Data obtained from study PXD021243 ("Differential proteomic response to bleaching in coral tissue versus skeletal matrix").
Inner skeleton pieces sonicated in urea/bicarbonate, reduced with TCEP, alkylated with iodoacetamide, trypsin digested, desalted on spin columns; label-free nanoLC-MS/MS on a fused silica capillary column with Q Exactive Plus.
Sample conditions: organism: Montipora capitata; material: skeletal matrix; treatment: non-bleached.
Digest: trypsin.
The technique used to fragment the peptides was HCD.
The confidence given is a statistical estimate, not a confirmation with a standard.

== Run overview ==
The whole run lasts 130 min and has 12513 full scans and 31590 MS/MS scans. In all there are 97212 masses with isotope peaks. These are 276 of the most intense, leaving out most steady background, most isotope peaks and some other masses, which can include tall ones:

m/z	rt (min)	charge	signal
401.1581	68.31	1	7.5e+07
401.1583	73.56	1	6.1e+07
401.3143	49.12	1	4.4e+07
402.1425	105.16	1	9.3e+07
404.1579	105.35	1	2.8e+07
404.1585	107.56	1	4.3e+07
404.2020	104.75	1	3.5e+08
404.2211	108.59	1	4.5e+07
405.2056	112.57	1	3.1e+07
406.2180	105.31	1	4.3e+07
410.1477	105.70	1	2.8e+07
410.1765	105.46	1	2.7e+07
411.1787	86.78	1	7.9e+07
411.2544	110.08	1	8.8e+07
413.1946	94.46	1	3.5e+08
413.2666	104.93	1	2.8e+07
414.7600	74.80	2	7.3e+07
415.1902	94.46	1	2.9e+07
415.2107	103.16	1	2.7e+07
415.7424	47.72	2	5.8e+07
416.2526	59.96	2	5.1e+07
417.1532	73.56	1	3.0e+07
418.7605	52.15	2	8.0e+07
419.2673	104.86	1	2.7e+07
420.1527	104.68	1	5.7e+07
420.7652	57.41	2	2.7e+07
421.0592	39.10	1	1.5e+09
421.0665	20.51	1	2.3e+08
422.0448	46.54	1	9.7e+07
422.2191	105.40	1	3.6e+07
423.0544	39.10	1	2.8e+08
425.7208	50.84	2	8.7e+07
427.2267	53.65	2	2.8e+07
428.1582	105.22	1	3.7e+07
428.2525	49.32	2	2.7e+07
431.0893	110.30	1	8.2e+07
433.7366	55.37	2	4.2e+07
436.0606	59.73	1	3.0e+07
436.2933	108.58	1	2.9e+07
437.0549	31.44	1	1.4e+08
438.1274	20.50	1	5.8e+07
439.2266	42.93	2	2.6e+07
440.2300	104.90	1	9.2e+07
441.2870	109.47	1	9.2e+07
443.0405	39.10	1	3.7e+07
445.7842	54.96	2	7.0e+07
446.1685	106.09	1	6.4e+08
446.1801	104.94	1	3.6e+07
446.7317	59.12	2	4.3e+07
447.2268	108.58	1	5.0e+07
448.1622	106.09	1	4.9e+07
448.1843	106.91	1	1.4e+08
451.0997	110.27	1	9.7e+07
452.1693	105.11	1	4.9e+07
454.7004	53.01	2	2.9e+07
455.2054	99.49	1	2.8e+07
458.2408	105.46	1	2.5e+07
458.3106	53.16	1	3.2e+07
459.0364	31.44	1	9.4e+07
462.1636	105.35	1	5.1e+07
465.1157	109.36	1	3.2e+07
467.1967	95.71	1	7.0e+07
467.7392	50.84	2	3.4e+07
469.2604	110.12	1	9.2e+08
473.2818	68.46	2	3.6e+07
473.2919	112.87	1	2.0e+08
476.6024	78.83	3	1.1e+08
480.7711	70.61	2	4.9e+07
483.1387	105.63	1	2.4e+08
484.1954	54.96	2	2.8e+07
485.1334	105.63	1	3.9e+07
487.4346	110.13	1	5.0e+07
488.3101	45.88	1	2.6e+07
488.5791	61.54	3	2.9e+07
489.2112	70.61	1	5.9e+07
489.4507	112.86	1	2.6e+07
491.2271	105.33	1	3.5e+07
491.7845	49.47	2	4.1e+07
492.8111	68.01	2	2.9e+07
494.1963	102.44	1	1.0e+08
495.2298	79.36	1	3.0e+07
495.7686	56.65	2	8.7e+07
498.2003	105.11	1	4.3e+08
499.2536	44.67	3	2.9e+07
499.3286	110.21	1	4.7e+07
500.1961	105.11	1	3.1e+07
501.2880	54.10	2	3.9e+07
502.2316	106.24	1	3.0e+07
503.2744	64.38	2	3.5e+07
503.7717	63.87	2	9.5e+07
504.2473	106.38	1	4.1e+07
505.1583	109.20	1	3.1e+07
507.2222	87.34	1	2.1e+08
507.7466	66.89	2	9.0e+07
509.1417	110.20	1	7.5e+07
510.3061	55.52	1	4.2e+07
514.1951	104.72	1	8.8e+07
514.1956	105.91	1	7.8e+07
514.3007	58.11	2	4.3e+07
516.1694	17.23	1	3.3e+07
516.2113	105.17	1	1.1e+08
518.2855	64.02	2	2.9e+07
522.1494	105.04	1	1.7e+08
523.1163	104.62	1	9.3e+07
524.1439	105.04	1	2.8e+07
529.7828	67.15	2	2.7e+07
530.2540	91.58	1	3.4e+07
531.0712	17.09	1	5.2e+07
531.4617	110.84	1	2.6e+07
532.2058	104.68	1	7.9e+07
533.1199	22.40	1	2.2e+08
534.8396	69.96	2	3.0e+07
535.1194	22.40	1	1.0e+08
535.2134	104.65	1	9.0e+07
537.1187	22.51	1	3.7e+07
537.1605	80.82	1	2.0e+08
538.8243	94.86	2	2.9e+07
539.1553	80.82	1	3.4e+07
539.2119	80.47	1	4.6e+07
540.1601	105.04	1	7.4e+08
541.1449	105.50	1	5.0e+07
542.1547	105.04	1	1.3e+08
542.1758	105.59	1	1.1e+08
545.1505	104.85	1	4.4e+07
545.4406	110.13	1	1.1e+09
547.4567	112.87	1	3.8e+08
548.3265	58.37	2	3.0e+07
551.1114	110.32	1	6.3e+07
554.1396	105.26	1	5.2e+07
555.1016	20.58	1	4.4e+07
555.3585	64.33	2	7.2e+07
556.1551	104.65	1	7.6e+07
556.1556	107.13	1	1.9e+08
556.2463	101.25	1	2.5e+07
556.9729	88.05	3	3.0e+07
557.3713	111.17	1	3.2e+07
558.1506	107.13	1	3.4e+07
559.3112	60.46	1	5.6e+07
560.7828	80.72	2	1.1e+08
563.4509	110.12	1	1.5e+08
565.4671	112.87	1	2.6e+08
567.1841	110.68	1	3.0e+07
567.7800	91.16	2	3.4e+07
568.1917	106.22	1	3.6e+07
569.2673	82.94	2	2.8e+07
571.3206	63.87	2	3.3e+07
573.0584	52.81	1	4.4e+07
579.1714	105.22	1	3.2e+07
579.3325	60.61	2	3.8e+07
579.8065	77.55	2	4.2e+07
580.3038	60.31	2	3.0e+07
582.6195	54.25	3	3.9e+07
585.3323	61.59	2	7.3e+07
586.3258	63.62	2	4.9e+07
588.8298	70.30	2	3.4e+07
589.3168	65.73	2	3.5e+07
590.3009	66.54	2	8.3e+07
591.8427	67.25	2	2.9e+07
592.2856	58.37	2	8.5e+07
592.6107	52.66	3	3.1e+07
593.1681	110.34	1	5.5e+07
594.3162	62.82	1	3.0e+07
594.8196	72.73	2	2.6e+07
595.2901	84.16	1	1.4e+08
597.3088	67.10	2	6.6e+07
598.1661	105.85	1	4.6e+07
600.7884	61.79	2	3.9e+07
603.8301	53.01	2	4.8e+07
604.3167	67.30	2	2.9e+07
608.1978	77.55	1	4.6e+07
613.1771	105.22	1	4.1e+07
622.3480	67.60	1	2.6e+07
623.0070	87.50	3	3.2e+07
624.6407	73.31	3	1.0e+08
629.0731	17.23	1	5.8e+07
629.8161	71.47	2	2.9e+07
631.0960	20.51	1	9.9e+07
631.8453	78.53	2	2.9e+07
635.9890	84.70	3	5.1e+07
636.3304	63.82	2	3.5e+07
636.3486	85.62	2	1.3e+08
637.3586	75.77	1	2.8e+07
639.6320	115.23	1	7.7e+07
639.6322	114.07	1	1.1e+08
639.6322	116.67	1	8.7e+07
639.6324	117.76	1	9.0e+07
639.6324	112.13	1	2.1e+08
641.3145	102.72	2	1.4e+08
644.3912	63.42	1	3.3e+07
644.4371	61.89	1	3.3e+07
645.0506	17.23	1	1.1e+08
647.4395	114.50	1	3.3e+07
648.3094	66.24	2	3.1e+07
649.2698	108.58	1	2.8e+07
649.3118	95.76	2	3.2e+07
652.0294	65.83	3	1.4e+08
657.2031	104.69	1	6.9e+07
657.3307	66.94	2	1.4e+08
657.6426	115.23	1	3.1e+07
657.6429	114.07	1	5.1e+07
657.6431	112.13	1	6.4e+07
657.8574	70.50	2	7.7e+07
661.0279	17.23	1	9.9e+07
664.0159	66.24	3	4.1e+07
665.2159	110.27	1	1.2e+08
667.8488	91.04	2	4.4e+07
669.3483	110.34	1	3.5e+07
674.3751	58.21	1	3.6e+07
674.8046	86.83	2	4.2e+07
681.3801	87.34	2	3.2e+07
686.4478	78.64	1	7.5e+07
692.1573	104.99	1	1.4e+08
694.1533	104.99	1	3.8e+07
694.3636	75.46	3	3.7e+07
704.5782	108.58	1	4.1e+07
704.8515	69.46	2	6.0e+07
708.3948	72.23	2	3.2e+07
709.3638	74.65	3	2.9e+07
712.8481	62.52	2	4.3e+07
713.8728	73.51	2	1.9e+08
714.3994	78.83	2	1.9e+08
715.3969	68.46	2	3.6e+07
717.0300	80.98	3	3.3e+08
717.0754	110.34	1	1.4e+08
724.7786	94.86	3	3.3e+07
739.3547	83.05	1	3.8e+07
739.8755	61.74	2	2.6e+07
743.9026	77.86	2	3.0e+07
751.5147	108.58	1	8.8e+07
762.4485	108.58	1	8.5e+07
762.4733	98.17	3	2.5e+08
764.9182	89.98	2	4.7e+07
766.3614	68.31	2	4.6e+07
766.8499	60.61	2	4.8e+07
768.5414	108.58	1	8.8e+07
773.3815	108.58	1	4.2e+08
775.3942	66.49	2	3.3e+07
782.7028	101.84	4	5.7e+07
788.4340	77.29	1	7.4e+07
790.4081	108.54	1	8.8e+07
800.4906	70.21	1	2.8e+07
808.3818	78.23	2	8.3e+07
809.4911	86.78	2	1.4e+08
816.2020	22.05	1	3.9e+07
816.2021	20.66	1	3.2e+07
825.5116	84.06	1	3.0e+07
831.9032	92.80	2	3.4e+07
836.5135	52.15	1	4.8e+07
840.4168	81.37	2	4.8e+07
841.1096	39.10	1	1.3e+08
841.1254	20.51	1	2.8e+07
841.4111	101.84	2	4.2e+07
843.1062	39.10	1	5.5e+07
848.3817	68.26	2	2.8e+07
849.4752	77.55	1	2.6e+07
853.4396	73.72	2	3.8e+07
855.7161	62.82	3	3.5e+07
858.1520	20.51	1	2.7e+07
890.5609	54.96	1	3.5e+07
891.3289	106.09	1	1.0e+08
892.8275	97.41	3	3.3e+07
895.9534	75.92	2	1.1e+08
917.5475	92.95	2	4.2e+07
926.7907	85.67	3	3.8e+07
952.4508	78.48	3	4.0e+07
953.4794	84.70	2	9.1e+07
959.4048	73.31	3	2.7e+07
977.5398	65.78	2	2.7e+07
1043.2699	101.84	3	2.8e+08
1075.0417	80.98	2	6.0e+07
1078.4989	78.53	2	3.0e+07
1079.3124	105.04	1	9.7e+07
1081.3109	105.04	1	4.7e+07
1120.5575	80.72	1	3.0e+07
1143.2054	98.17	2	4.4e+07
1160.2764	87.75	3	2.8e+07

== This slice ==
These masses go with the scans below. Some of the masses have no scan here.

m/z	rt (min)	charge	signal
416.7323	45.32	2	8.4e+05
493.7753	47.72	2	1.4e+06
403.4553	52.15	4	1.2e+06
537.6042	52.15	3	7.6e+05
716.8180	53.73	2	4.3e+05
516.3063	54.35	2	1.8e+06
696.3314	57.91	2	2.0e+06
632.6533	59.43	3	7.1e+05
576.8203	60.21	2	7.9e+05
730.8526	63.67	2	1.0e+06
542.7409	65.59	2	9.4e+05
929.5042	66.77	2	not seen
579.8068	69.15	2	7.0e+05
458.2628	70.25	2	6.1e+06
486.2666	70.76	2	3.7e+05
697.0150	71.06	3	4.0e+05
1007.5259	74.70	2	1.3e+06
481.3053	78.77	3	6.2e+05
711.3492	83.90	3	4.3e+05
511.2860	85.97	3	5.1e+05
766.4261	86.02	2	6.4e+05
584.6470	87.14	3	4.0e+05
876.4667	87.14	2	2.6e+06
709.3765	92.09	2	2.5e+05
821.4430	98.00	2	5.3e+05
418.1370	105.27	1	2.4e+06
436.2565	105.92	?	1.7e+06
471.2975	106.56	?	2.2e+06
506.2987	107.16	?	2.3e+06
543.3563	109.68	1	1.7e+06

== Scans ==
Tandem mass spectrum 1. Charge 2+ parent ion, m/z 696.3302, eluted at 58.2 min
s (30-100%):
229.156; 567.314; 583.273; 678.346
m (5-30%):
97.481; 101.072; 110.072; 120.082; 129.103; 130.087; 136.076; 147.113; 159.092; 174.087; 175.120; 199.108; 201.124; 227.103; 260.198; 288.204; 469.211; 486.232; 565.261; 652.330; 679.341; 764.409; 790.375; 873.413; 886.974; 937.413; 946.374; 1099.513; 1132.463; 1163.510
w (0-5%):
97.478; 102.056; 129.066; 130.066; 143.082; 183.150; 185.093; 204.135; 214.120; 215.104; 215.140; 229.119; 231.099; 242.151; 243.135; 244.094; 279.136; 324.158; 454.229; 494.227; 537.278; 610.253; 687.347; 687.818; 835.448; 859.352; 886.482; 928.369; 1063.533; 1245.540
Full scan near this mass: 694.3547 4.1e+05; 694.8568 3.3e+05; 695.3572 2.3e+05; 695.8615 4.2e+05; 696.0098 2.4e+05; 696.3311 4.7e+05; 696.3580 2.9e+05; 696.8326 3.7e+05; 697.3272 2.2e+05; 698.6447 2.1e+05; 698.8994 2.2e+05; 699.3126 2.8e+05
Assigned peaks: 147.113 is y1 | 260.198 is y2 | 486.232 is b4 | 859.352 is b7 | 946.374 is b8 | 1132.463 is b9 | 1245.540 is b10 | 129.103 is y1-H2O | 130.087 is y1-NH3 | 469.211 is b4-NH3 | 928.369 is b8-H2O | 687.818 is p-NH3^2 | 102.056 is immonium E | 159.092 is immonium W
Sequence: RDVDDEESWIK - fair

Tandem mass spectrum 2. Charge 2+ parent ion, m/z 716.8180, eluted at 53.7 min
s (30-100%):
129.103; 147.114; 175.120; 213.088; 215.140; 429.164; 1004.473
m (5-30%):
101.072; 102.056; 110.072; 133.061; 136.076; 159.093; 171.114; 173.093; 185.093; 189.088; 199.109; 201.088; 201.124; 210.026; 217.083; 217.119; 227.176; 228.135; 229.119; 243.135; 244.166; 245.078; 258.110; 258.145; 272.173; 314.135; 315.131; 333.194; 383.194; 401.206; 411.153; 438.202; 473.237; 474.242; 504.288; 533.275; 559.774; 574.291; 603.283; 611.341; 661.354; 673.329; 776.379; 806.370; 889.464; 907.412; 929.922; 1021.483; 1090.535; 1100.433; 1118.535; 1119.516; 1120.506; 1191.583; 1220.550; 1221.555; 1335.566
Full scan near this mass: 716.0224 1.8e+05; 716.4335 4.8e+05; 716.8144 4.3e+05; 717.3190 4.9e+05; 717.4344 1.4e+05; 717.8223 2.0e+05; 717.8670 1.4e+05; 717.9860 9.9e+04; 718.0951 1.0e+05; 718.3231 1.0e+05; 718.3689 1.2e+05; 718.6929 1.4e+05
Assigned peaks: 147.114 is y1 | 333.194 is y2 | 533.275 is y4 | 806.370 is y7 | 907.412 is y8 | 1004.473 is y9 | 1220.550 is y11 | 1335.566 is y12 | 213.088 is b2 | 314.135 is b3 | 429.164 is b4 | 1100.433 is b11 | 129.103 is y1-H2O | 411.153 is b4-H2O | 185.093 is a2 | 171.114 is int. PT-CO | 173.093 is int. TA | 189.088 is int. DT-CO | 199.109 is int. PT | 201.088 is int. AE | 217.083 is int. DT | 102.056 is immonium E | 159.093 is immonium W | 1221.555 is y11 iso1
Sequence: PDTDPTASDAEWK - firm

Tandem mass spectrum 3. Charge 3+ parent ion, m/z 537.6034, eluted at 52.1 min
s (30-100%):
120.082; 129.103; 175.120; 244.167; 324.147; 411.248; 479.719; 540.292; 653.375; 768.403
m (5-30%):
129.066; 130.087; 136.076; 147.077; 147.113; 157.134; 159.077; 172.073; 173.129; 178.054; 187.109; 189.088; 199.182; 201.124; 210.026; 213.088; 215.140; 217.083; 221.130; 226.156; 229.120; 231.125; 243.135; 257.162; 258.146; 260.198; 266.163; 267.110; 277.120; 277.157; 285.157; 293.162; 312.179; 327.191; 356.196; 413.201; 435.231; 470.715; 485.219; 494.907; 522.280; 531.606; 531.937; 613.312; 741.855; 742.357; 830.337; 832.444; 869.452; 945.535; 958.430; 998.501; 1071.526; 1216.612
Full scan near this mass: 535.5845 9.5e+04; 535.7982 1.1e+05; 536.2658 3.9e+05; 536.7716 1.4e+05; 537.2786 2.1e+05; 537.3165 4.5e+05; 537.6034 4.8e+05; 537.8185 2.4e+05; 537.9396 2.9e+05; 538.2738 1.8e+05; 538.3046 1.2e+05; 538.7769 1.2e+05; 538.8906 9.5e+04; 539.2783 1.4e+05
Assigned peaks: 175.120 is y1 | 312.179 is y2 | 411.248 is y3 | 540.292 is y4 | 653.375 is y5 | 327.191 is y5^2 | 768.403 is y6 | 869.452 is y7 | 435.231 is y7^2 | 998.501 is y8 | 1216.612 is y10 | 741.855 is y12^2 | 494.907 is y12^3 | 266.163 is b2 | 613.312 is b5 | 742.357 is b6 | 958.430 is b8 | 479.719 is b8^2 | 1071.526 is b9 | 522.280 is y4-H2O | 413.201 is b7-H2O^2 | 470.715 is b8-H2O^2 | 531.606 is p-H2O^3 | 189.088 is int. TD-CO | 201.124 is int. DL-CO | 215.140 is int. LE-CO | 217.083 is int. TD | 229.120 is int. DL | 243.135 is int. LE | 267.110 is int. HE | 277.120 is int. FE | 485.219 is int. HEAF | 120.082 is immonium F | 531.937 is p-H2O^3 iso1
Sequence: KHEAFETDLEVHR - firm

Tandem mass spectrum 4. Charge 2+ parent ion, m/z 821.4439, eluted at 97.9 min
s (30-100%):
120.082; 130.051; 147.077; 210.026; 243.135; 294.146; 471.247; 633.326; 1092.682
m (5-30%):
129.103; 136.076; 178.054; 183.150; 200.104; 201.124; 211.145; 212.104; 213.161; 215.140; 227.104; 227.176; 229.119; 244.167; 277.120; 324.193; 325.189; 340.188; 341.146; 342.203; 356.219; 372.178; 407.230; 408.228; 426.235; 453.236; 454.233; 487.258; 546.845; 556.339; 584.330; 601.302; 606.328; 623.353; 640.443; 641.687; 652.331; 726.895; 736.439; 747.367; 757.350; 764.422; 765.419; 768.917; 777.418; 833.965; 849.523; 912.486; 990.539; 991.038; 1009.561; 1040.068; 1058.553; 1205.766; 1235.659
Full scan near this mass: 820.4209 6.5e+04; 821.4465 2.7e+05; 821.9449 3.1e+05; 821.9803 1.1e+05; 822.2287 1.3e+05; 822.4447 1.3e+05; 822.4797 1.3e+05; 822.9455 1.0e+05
Assigned peaks: 147.077 is y1 | 294.146 is y2 | 407.230 is y3 | 633.326 is y5 | 747.367 is y6 | 1058.553 is y9 | 229.119 is b2 | 342.203 is b3 | 471.247 is b4 | 584.330 is b5 | 1009.561 is b9 | 1235.659 is b11 | 130.051 is y1-NH3 | 277.120 is y2-NH3 | 324.193 is b3-H2O | 453.236 is b4-H2O | 201.124 is a2 | 556.339 is a5 | 183.150 is int. LP-CO | 211.145 is int. LP | 212.104 is int. NP | 213.161 is int. VI | 215.140 is int. LT | 227.104 is int. PE | 243.135 is int. IE | 340.188 is int. ELP | 341.146 is int. NPE | 356.219 is int. IEL | 426.235 is int. PLTN | 454.233 is int. NPEL | 487.258 is int. PELF | 652.331 is int. PLTNPE | 120.082 is immonium F
Sequence: EVIELPLTNPELFQ - firm

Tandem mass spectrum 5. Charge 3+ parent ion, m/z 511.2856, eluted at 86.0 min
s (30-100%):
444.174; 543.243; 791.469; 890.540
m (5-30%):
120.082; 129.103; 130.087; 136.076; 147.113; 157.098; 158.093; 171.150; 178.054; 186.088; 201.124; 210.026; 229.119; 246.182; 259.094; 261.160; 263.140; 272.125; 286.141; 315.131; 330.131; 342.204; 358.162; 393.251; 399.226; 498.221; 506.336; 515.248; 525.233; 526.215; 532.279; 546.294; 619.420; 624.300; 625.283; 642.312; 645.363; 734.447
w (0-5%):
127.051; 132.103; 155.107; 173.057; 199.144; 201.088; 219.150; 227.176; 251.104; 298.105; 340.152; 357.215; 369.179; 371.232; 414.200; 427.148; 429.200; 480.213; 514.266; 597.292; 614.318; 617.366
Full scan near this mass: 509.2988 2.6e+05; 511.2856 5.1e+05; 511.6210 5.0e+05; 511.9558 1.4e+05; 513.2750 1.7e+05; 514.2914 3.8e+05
Assigned peaks: 147.113 is y1 | 246.182 is y2 | 393.251 is y3 | 506.336 is y4 | 619.420 is y5 | 734.447 is y6 | 791.469 is y7 | 890.540 is y8 | 186.088 is b2 | 315.131 is b3 | 444.174 is b4 | 543.243 is b5 | 642.312 is b6 | 129.103 is y1-H2O | 130.087 is y1-NH3 | 298.105 is b3-NH3 | 427.148 is b4-NH3 | 525.233 is b5-H2O | 526.215 is b5-NH3 | 624.300 is b6-H2O | 625.283 is b6-NH3 | 158.093 is a2 | 515.248 is a5 | 614.318 is a6 | 157.098 is int. VG | 171.150 is int. VV-CO | 173.057 is int. GD | 199.144 is int. VV | 201.088 is int. AE | 201.124 is int. EV-CO | 227.176 is int. II | 229.119 is int. EV | 259.094 is int. EE | 261.160 is int. IF | 272.125 is int. VGD | 286.141 is int. GDI | 330.131 is int. AEE | 340.152 is int. EEV-H2O | 342.204 is int. DII | 358.162 is int. EEV | 399.226 is int. GDII | 429.200 is int. AEEV | 120.082 is immonium F
Sequence: NAEEVVVGDIIFVK - firm

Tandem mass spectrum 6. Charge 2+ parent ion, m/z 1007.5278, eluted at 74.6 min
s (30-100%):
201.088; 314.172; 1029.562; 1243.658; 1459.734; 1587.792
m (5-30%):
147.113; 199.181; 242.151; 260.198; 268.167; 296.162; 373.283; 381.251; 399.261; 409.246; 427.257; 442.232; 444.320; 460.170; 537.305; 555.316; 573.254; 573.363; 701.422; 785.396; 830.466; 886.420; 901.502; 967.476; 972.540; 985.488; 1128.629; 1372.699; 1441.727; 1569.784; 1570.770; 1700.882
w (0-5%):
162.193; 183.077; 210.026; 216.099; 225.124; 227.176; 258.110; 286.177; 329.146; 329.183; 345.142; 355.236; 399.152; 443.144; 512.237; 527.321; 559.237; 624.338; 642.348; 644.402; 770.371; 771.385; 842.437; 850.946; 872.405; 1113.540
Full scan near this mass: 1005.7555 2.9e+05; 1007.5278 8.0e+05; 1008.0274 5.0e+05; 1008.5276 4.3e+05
Assigned peaks: 147.113 is y1 | 260.198 is y2 | 373.283 is y3 | 444.320 is y4 | 573.363 is y5 | 644.402 is y6 | 701.422 is y7 | 830.466 is y8 | 901.502 is y9 | 972.540 is y10 | 1372.699 is y14 | 1459.734 is y15 | 555.316 is b5 | 642.348 is b6 | 1113.540 is b11 | 1441.727 is y15-H2O | 1570.770 is y16-H2O | 409.246 is b4-NH3 | 537.305 is b5-H2O | 624.338 is b6-H2O | 527.321 is a5 | 258.110 is int. GEA | 296.162 is int. EAL-H2O | 314.172 is int. EAL | 329.146 is int. GEAA | 345.142 is int. QES | 355.236 is int. IIQ | 427.257 is int. EALI | 460.170 is int. QESD
Sequence: AIIQESDVGEAAEGAEALIK - fair

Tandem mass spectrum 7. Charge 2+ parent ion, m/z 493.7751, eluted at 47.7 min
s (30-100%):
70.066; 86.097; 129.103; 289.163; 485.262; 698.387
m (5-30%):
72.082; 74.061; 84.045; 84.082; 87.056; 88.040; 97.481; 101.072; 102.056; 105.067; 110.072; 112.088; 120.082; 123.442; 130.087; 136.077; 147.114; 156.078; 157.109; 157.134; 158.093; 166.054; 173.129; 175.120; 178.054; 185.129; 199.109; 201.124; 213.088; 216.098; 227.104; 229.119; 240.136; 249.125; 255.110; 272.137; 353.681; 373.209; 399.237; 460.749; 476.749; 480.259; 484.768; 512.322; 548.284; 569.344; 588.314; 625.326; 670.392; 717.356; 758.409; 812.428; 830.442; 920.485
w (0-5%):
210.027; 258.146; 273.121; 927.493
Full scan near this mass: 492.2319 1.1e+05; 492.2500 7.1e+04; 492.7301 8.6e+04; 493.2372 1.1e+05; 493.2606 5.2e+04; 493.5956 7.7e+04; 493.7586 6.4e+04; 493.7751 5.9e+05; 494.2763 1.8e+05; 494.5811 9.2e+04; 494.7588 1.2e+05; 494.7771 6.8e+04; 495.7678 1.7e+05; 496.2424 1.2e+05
Assigned peaks: 175.120 is y1 | 289.163 is y2 | 588.314 is y5 | 717.356 is y6 | 830.442 is y7 | 399.237 is b3 | 512.322 is b4 | 569.344 is b5 | 698.387 is b6 | 812.428 is b7 | 157.109 is y1-H2O | 158.093 is y1-NH3 | 272.137 is y2-NH3 | 670.392 is a6 | 484.768 is p-H2O^2 | 485.262 is p-NH3^2 | 84.045 is immonium E-H2O | 86.097 is immonium L/I | 87.056 is immonium N | 102.056 is immonium E | 112.088 is immonium R-NH3
Sequence: RLELGENR - firm

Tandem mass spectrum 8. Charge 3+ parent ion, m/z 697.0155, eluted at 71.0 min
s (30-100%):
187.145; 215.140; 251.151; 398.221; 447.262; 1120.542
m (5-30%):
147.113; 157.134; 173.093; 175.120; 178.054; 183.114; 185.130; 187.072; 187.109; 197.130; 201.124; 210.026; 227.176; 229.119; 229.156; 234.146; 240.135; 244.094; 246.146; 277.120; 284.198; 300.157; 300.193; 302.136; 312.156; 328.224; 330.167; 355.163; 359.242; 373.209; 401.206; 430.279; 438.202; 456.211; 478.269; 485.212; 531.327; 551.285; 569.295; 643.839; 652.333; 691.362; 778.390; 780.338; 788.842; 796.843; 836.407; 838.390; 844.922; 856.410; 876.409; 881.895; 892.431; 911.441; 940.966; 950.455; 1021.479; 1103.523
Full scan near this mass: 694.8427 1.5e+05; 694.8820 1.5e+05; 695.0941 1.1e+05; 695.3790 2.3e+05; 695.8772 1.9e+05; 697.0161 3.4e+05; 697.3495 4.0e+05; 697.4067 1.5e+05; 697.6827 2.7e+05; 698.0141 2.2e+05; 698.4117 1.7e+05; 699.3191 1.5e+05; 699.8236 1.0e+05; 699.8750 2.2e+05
Assigned peaks: none
Sequence: not identified

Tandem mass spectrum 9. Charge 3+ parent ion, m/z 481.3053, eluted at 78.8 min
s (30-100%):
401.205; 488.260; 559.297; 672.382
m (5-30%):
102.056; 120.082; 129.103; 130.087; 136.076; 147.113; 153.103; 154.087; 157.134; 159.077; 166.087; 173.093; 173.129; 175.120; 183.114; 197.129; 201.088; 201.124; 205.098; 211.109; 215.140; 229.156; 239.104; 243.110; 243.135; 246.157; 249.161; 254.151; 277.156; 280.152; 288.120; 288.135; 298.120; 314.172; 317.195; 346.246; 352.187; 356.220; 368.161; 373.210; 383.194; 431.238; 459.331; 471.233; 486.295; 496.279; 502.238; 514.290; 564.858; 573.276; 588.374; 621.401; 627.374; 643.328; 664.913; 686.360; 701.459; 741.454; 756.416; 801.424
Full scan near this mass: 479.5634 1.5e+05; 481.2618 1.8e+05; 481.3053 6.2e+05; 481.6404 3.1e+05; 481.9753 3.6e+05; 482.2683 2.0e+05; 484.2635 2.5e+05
Assigned peaks: 147.113 is y1 | 346.246 is y3 | 459.331 is y4 | 588.374 is y5 | 701.459 is y6 | 564.858 is y10^2 | 621.401 is y11^2 | 664.913 is y12^2 | 201.124 is b2 | 741.454 is b7 | 129.103 is y1-H2O | 130.087 is y1-NH3 | 183.114 is b2-H2O | 173.129 is a2 | 102.056 is immonium E
Sequence: LSIKDLALELAKK - firm

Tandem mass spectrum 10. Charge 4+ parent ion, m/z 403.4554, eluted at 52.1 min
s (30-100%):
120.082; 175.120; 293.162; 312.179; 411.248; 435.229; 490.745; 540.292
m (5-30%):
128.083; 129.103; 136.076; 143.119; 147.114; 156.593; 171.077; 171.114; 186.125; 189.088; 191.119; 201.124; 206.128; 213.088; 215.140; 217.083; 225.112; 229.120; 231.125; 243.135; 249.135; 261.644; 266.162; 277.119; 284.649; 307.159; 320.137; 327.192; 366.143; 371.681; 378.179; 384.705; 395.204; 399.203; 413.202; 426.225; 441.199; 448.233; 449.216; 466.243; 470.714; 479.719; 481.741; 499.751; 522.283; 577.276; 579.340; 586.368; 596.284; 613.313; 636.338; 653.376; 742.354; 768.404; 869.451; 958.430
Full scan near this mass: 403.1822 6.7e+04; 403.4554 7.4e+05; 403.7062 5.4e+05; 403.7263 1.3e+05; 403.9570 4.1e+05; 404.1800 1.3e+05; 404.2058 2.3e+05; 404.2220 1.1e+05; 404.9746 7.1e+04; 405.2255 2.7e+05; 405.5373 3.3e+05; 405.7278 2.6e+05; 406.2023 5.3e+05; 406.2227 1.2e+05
The same neutral mass as scan 3, in a different charge state and at about the same time. The peaks in common include scan 3's y2, y3, y4, y5, y5^2, y6, y7 and y7^2.
Assigned peaks: 175.120 is y1 | 312.179 is y2 | 156.593 is y2^2 | 411.248 is y3 | 206.128 is y3^2 | 540.292 is y4 | 653.376 is y5 | 327.192 is y5^2 | 768.404 is y6 | 384.705 is y6^2 | 869.451 is y7 | 435.229 is y7^2 | 499.751 is y8^2 | 449.216 is y11^3 | 266.162 is b2 | 395.204 is b3 | 466.243 is b4 | 613.313 is b5 | 307.159 is b5^2 | 742.354 is b6 | 371.681 is b6^2 | 958.430 is b8 | 479.719 is b8^2 | 522.283 is y4-H2O | 261.644 is y4-H2O^2 | 426.225 is y7-H2O^2 | 490.745 is y8-H2O^2 | 249.135 is b2-NH3 | 378.179 is b3-NH3 | 448.233 is b4-H2O | 225.112 is b4-NH3^2 | 596.284 is b5-NH3 | 413.202 is b7-H2O^2 | 470.714 is b8-H2O^2 | 189.088 is int. TD-CO | 201.124 is int. DL-CO | 215.140 is int. LE-CO | 217.083 is int. TD | 229.120 is int. DL | 243.135 is int. LE | 277.119 is int. FE | 120.082 is immonium F
Sequence: KHEAFETDLEVHR - firm

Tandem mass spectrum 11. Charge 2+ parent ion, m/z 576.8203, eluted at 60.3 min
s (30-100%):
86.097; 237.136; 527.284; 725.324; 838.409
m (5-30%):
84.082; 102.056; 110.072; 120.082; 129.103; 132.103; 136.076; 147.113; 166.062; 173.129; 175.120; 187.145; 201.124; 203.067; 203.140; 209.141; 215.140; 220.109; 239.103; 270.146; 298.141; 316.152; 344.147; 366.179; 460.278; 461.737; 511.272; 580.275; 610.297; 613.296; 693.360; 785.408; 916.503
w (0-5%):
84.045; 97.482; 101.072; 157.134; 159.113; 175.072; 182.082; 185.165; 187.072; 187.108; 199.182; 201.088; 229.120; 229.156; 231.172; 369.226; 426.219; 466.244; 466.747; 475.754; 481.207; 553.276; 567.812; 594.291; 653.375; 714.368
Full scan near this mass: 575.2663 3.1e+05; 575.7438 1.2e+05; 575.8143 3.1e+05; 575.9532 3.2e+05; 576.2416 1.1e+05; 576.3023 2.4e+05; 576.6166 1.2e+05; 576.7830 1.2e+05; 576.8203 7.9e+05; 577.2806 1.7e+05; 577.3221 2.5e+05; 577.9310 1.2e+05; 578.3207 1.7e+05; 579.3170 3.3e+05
Assigned peaks: 132.103 is y1 | 203.140 is y2 | 460.278 is y4 | 916.503 is y8 | 527.284 is y9^2 | 237.136 is b2 | 366.179 is b3 | 481.207 is b4 | 580.275 is b5 | 693.360 is b6 | 475.754 is b8^2 | 511.272 is b9^2 | 466.747 is b8-H2O^2 | 209.141 is a2 | 567.812 is p-H2O^2 | 344.147 is int. EDV | 84.045 is immonium E-H2O | 84.082 is immonium K-NH3 | 86.097 is immonium L/I | 102.056 is immonium E | 110.072 is immonium H
Sequence: VHEDVLKEAL - firm

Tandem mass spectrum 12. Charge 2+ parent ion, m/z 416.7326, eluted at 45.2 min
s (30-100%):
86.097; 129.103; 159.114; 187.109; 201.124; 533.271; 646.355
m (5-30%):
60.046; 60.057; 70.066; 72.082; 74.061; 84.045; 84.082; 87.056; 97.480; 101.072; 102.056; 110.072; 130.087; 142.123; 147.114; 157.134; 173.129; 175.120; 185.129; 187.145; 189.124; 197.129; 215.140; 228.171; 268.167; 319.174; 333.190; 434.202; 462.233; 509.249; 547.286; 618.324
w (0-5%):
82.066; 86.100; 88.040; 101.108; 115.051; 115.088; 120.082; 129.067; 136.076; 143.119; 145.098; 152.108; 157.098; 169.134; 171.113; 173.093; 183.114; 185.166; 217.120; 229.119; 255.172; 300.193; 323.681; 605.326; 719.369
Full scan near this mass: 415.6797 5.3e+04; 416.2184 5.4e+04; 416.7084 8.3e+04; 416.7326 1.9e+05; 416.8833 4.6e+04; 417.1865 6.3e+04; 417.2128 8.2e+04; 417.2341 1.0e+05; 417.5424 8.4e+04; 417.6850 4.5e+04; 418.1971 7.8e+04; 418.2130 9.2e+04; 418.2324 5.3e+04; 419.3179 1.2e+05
Assigned peaks: 175.120 is y1 | 319.174 is y3 | 434.202 is y4 | 547.286 is y5 | 618.324 is y6 | 719.369 is y7 | 215.140 is b2 | 197.129 is b2-H2O | 268.167 is b3-H2O | 187.145 is a2 | 60.046 is immonium S | 74.061 is immonium T | 86.097 is immonium L/I | 88.040 is immonium D
Sequence: LTAIDGSR - firm

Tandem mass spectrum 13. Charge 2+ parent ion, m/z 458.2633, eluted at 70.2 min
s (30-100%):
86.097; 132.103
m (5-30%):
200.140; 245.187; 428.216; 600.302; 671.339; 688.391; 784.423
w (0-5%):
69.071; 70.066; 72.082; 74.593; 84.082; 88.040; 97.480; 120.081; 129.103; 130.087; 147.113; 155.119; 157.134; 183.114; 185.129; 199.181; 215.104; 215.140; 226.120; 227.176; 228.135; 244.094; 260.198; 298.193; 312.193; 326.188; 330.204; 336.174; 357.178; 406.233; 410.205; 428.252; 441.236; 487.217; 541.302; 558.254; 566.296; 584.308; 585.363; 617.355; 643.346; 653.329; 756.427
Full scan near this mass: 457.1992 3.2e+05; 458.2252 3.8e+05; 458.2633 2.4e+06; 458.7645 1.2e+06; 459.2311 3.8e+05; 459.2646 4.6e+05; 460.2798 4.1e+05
Assigned peaks: 147.113 is y1 | 260.198 is y2 | 617.355 is y5 | 688.391 is y6 | 228.135 is b2 | 428.216 is b4 | 129.103 is y1-H2O | 130.087 is y1-NH3 | 410.205 is b4-H2O | 200.140 is a2 | 157.134 is int. LA-CO | 185.129 is int. LA | 199.181 is int. IL-CO | 227.176 is int. IL | 84.082 is immonium K-NH3 | 86.097 is immonium L/I | 88.040 is immonium D
Sequence: NLAEDILK - tentative; alternatively NIAEDLIK - speculative

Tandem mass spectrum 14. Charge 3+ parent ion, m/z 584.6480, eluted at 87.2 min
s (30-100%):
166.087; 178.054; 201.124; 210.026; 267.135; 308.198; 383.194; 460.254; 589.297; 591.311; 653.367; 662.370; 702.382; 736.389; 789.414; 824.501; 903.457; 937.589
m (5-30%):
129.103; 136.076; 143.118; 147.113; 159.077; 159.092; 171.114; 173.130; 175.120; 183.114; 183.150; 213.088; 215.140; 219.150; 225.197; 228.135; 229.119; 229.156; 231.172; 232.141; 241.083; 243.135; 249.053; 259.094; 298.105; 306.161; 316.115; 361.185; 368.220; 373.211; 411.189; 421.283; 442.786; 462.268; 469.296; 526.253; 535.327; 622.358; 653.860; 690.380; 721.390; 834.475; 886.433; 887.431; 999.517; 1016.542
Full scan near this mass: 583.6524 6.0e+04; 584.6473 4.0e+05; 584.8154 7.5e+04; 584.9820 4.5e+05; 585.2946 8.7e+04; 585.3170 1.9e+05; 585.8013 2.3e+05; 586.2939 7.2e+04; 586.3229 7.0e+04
Assigned peaks: 175.120 is y1 | 232.141 is y2 | 361.185 is y3 | 460.254 is y4 | 589.297 is y5 | 702.382 is y6 | 789.414 is y7 | 903.457 is y8 | 1016.542 is y9 | 662.370 is y12^2 | 316.115 is b3 | 526.253 is b5 | 736.389 is b7 | 886.433 is y8-NH3 | 999.517 is y9-NH3 | 653.367 is y12-H2O^2 | 653.860 is y12-NH3^2 | 298.105 is b3-H2O | 411.189 is b4-H2O | 173.130 is int. SL-CO | 183.114 is int. SL-H2O | 201.124 is int. SL | 215.140 is int. LE-CO | 228.135 is int. LN | 229.119 is int. EV | 243.135 is int. LE | 308.198 is int. LPP | 421.283 is int. LPPI | 535.327 is int. PPILN | 622.358 is int. PPILNS
Sequence: DEALPPILNSLEVEGR - firm

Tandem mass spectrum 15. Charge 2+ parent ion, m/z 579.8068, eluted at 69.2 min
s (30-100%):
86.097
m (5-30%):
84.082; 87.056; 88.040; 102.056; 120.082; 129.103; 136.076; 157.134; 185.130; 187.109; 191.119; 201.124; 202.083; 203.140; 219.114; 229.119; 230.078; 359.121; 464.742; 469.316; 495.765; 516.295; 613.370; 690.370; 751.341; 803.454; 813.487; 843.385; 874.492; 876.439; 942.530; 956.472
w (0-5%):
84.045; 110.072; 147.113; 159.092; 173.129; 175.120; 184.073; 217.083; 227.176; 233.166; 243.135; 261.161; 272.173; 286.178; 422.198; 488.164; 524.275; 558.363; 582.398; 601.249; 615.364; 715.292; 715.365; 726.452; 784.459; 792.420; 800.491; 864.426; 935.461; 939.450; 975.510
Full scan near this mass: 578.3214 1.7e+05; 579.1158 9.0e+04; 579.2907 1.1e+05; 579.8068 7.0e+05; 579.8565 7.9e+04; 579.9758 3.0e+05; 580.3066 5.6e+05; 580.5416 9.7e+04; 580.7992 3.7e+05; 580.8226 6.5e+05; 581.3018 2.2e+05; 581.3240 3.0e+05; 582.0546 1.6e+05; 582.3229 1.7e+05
Assigned peaks: 203.140 is y2 | 558.363 is y5 | 800.491 is y7 | 230.078 is b2 | 359.121 is b3 | 488.164 is b4 | 601.249 is b5 | 715.292 is b6 | 843.385 is b7 | 422.198 is b7^2 | 956.472 is b8 | 185.130 is y2-H2O | 939.450 is b8-NH3 | 87.056 is a1 | 202.083 is a2 | 227.176 is int. LL | 243.135 is int. EL | 469.316 is int. LNKL | 84.045 is immonium E-H2O | 84.082 is immonium K-NH3 | 86.097 is immonium L/I | 88.040 is immonium D | 102.056 is immonium E
Sequence: NDEELNKLLA - firm

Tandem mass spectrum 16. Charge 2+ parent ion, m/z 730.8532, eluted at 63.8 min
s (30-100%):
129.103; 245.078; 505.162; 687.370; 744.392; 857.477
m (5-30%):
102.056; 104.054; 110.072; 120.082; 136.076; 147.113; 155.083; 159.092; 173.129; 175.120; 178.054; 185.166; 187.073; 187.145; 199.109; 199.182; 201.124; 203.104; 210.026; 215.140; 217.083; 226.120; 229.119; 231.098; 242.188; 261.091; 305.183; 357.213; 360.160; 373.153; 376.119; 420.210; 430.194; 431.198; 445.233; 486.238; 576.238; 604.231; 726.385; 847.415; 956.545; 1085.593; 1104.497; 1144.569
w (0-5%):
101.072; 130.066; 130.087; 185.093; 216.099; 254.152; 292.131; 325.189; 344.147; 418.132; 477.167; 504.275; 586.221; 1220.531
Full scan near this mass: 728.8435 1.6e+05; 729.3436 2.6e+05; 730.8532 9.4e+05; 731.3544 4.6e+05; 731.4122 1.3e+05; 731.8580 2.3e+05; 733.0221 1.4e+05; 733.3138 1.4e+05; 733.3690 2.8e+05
Assigned peaks: 147.113 is y1 | 305.183 is y3 | 420.210 is y4 | 687.370 is y7 | 744.392 is y8 | 857.477 is y9 | 956.545 is y10 | 1085.593 is y11 | 245.078 is b2 | 376.119 is b3 | 505.162 is b4 | 604.231 is b5 | 129.103 is y1-H2O | 130.087 is y1-NH3 | 726.385 is y8-H2O | 586.221 is b5-H2O | 217.083 is a2 | 477.167 is a4 | 576.238 is a5 | 155.083 is int. GP | 201.124 is int. EV-CO | 226.120 is int. GPA | 229.119 is int. EV | 261.091 is int. EM | 325.189 is int. GPAV | 360.160 is int. MEV | 102.056 is immonium E | 104.054 is immonium M
Sequence: DEMEVIGPAVDGTK - firm

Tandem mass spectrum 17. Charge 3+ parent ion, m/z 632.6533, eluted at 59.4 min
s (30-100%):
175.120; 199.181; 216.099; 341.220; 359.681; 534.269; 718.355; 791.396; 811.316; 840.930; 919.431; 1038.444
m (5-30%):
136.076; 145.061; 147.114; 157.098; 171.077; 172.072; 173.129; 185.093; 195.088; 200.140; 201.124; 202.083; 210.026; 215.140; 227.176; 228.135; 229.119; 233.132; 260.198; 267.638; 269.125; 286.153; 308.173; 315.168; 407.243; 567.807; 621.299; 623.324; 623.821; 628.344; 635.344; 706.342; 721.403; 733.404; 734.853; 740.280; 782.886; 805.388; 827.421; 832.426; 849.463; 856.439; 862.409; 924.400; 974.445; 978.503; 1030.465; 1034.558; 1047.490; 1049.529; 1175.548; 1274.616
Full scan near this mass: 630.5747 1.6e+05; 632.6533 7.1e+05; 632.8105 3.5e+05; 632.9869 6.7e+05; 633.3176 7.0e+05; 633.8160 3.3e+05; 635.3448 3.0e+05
Assigned peaks: 175.120 is y1 | 534.269 is y4 | 267.638 is y4^2 | 621.299 is y5 | 718.355 is y6 | 359.681 is y6^2 | 805.388 is y7 | 862.409 is y8 | 919.431 is y9 | 1047.490 is y10 | 1175.548 is y11 | 1274.616 is y12 | 706.342 is y13^2 | 734.853 is y14^2 | 791.396 is y15^2 | 840.930 is y16^2 | 216.099 is b2 | 315.168 is b3 | 721.403 is b7 | 849.463 is b8 | 1030.465 is y10-NH3 | 782.886 is y15-NH3^2 | 832.426 is b8-NH3 | 145.061 is int. GS | 157.098 is int. SP-CO | 185.093 is int. SP | 195.088 is int. GH | 200.140 is int. VQ-CO | 202.083 is int. GGS | 228.135 is int. VQ | 308.173 is int. LGH | 407.243 is int. VLGH
Sequence: TNVLGHVQQGGSPSPFDR - firm

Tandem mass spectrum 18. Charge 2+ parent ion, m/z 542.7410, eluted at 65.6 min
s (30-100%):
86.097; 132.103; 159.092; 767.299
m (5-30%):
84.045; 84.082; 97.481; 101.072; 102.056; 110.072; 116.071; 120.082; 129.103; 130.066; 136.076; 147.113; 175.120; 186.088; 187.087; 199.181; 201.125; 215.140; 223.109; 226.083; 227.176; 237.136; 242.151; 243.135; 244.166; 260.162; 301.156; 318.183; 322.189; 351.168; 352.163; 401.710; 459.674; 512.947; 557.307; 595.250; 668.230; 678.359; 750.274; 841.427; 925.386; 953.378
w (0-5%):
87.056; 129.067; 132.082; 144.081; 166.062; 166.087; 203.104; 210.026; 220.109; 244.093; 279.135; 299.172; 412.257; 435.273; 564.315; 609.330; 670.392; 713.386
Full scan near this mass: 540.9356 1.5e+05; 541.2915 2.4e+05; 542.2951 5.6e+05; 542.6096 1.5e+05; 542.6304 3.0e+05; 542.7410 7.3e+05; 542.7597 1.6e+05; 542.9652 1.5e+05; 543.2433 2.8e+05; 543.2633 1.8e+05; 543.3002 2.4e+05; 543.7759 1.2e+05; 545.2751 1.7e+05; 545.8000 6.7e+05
Assigned peaks: 132.103 is y1 | 318.183 is y2 | 237.136 is b2 | 352.163 is b3 | 595.250 is b5 | 767.299 is b7 | 953.378 is b8 | 750.274 is b7-NH3 | 925.386 is a8 | 226.083 is int. EN-H2O | 244.093 is int. EN | 84.045 is immonium E-H2O | 86.097 is immonium L/I | 87.056 is immonium N | 102.056 is immonium E | 110.072 is immonium H | 159.092 is immonium W
Sequence: VHDENGDWL - firm

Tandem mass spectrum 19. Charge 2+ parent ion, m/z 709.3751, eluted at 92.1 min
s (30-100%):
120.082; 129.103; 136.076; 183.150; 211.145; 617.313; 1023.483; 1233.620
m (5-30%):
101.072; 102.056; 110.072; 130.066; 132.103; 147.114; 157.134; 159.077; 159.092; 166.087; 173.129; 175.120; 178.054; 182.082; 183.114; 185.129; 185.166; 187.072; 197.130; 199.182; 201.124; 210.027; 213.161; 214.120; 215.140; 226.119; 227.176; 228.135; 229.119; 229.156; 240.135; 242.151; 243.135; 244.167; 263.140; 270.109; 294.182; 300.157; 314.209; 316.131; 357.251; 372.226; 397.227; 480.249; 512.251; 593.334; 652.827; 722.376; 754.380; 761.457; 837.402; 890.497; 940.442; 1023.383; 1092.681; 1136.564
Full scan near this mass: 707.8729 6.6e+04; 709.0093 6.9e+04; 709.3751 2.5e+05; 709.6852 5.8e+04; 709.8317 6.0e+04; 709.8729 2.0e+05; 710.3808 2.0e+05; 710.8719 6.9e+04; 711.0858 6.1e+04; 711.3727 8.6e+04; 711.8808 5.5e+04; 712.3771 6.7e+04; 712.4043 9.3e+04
Assigned peaks: 166.087 is y1 | 294.182 is y2 | 480.249 is y4 | 593.334 is y5 | 722.376 is y6 | 837.402 is y7 | 1023.483 is y8 | 1136.564 is y9 | 1233.620 is y10 | 617.313 is y10^2 | 652.827 is y11^2 | 185.129 is b2 | 157.134 is a2 | 300.157 is int. ELG | 397.227 is int. PIW | 512.251 is int. PIWD | 754.380 is int. PIWDEL | 102.056 is immonium E | 120.082 is immonium F | 159.092 is immonium W
Sequence: LAPIWDELGEKF - firm

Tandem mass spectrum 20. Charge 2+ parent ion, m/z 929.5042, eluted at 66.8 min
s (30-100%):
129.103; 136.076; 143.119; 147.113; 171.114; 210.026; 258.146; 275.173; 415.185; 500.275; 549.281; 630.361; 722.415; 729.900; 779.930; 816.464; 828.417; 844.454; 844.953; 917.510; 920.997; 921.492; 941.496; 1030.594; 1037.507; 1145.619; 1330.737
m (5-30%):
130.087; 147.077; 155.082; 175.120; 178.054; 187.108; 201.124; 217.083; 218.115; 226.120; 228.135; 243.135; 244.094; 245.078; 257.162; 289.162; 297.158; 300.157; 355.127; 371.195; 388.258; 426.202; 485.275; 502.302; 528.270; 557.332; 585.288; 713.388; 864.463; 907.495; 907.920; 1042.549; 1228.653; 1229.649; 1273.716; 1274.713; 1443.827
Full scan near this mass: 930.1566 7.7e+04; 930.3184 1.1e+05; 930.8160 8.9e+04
Assigned peaks: 147.113 is y1 | 275.173 is y2 | 388.258 is y3 | 502.302 is y4 | 630.361 is y5 | 816.464 is y7 | 917.510 is y8 | 1030.594 is y9 | 1145.619 is y10 | 1273.716 is y11 | 1330.737 is y12 | 528.270 is b5 | 585.288 is b6 | 713.388 is b7 | 828.417 is b8 | 941.496 is b9 | 1042.549 is b10 | 1228.653 is b12 | 129.103 is y1-H2O | 130.087 is y1-NH3 | 257.162 is y2-H2O | 258.146 is y2-NH3 | 485.275 is y4-NH3 | 500.275 is a5 | 920.997 is p-NH3^2 | 921.492 is p-NH3^2 iso1 | 1229.649 is b12 iso1 | 1274.713 is y11 iso1
Sequence: ALEDVGKDLTSVQNLQK - good; alternatively ALDEVGKDLTSVQNLQK - speculative

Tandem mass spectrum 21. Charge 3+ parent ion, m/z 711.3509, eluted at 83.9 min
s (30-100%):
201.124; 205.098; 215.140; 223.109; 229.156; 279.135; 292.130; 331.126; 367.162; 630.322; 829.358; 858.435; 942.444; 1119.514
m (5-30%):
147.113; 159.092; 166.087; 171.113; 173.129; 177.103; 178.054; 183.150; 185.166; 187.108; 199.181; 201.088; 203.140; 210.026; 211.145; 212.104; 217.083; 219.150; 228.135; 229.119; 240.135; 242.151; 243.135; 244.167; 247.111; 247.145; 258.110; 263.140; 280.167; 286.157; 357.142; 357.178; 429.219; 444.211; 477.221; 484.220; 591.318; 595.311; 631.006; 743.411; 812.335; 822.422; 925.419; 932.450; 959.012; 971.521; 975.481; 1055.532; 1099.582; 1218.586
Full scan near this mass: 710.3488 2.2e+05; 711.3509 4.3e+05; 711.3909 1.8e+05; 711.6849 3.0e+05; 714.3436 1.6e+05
Assigned peaks: none
Sequence: unidentified

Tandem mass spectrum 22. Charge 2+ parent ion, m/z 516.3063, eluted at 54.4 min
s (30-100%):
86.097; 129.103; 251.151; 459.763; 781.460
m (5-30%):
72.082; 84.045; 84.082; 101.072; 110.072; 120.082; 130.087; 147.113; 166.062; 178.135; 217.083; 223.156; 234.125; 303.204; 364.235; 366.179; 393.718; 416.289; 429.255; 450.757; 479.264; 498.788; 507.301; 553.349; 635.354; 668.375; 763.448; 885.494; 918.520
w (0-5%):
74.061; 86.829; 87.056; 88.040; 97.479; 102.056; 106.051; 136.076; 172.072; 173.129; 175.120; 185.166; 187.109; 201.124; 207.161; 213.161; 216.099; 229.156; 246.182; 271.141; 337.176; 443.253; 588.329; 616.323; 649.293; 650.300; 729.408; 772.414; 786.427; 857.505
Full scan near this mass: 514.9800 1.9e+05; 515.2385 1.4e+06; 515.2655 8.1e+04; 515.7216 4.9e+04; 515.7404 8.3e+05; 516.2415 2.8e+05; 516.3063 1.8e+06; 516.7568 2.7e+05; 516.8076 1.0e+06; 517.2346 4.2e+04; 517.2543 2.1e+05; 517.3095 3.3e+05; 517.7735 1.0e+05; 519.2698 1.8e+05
Assigned peaks: 147.113 is y1 | 246.182 is y2 | 303.204 is y3 | 416.289 is y4 | 553.349 is y5 | 668.375 is y6 | 781.460 is y7 | 918.520 is y8 | 459.763 is y8^2 | 251.151 is b2 | 364.235 is b3 | 479.264 is b4 | 616.323 is b5 | 729.408 is b6 | 786.427 is b7 | 393.718 is b7^2 | 885.494 is b8 | 443.253 is b8^2 | 129.103 is y1-H2O | 130.087 is y1-NH3 | 229.156 is y2-NH3 | 763.448 is y7-H2O | 450.757 is y8-H2O^2 | 223.156 is a2 | 588.329 is a5 | 857.505 is a8 | 507.301 is p-H2O^2 | 366.179 is int. HLD | 72.082 is immonium V | 84.082 is immonium K-NH3 | 86.097 is immonium L/I | 88.040 is immonium D | 110.072 is immonium H
Sequence: LHLDHLGVK - firm

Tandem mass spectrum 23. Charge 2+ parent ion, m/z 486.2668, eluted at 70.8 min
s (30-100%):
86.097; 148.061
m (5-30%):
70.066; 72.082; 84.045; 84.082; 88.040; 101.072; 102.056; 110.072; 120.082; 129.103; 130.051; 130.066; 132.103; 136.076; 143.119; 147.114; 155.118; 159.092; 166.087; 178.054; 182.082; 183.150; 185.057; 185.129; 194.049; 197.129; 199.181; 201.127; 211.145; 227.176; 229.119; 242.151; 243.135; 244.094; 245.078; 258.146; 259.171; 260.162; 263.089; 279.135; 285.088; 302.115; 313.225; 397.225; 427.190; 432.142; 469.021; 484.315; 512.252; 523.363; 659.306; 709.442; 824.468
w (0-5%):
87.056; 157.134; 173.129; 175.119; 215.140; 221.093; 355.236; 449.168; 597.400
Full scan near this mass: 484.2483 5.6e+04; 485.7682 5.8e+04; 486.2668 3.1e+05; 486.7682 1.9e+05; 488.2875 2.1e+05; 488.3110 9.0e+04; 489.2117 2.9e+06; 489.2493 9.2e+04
Assigned peaks: 148.061 is y1 | 263.089 is y2 | 449.168 is y3 | 659.306 is y5 | 313.225 is b3 | 523.363 is b5 | 709.442 is b6 | 824.468 is b7 | 130.051 is y1-H2O | 245.078 is y2-H2O | 197.129 is b4-NH3^2 | 397.225 is int. PIW | 512.252 is int. PIWD | 70.066 is immonium P | 84.045 is immonium E-H2O | 84.082 is immonium K-NH3 | 86.097 is immonium L/I | 88.040 is immonium D | 102.056 is immonium E | 159.092 is immonium W
Sequence: KLAPIWDE - good

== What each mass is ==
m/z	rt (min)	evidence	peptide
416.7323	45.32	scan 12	LTAIDGSR
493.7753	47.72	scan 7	RLELGENR
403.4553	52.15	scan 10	KHEAFETDLEVHR
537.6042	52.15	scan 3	KHEAFETDLEVHR
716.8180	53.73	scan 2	PDTDPTASDAEWK
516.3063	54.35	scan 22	LHLDHLGVK
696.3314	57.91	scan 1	RDVDDEESWIK (uncertain)
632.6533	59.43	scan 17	TNVLGHVQQGGSPSPFDR
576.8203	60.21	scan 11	VHEDVLKEAL
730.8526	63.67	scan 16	DEMEVIGPAVDGTK
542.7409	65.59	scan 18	VHDENGDWL
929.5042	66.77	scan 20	ALEDVGKDLTSVQNLQK
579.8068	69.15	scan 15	NDEELNKLLA
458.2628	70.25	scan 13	NLAEDILK (I or L uncertain)
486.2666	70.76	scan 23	KLAPIWDE
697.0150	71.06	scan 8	unlabelled
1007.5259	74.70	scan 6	AIIQESDVGEAAEGAEALIK (uncertain)
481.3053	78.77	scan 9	LSIKDLALELAKK
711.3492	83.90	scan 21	unlabelled
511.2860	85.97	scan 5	NAEEVVVGDIIFVK
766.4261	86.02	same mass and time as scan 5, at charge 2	NAEEVVVGDIIFVK
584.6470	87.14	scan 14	DEALPPILNSLEVEGR
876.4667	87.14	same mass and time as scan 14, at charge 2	DEALPPILNSLEVEGR
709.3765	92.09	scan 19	LAPIWDELGEKF
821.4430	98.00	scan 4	EVIELPLTNPELFQ
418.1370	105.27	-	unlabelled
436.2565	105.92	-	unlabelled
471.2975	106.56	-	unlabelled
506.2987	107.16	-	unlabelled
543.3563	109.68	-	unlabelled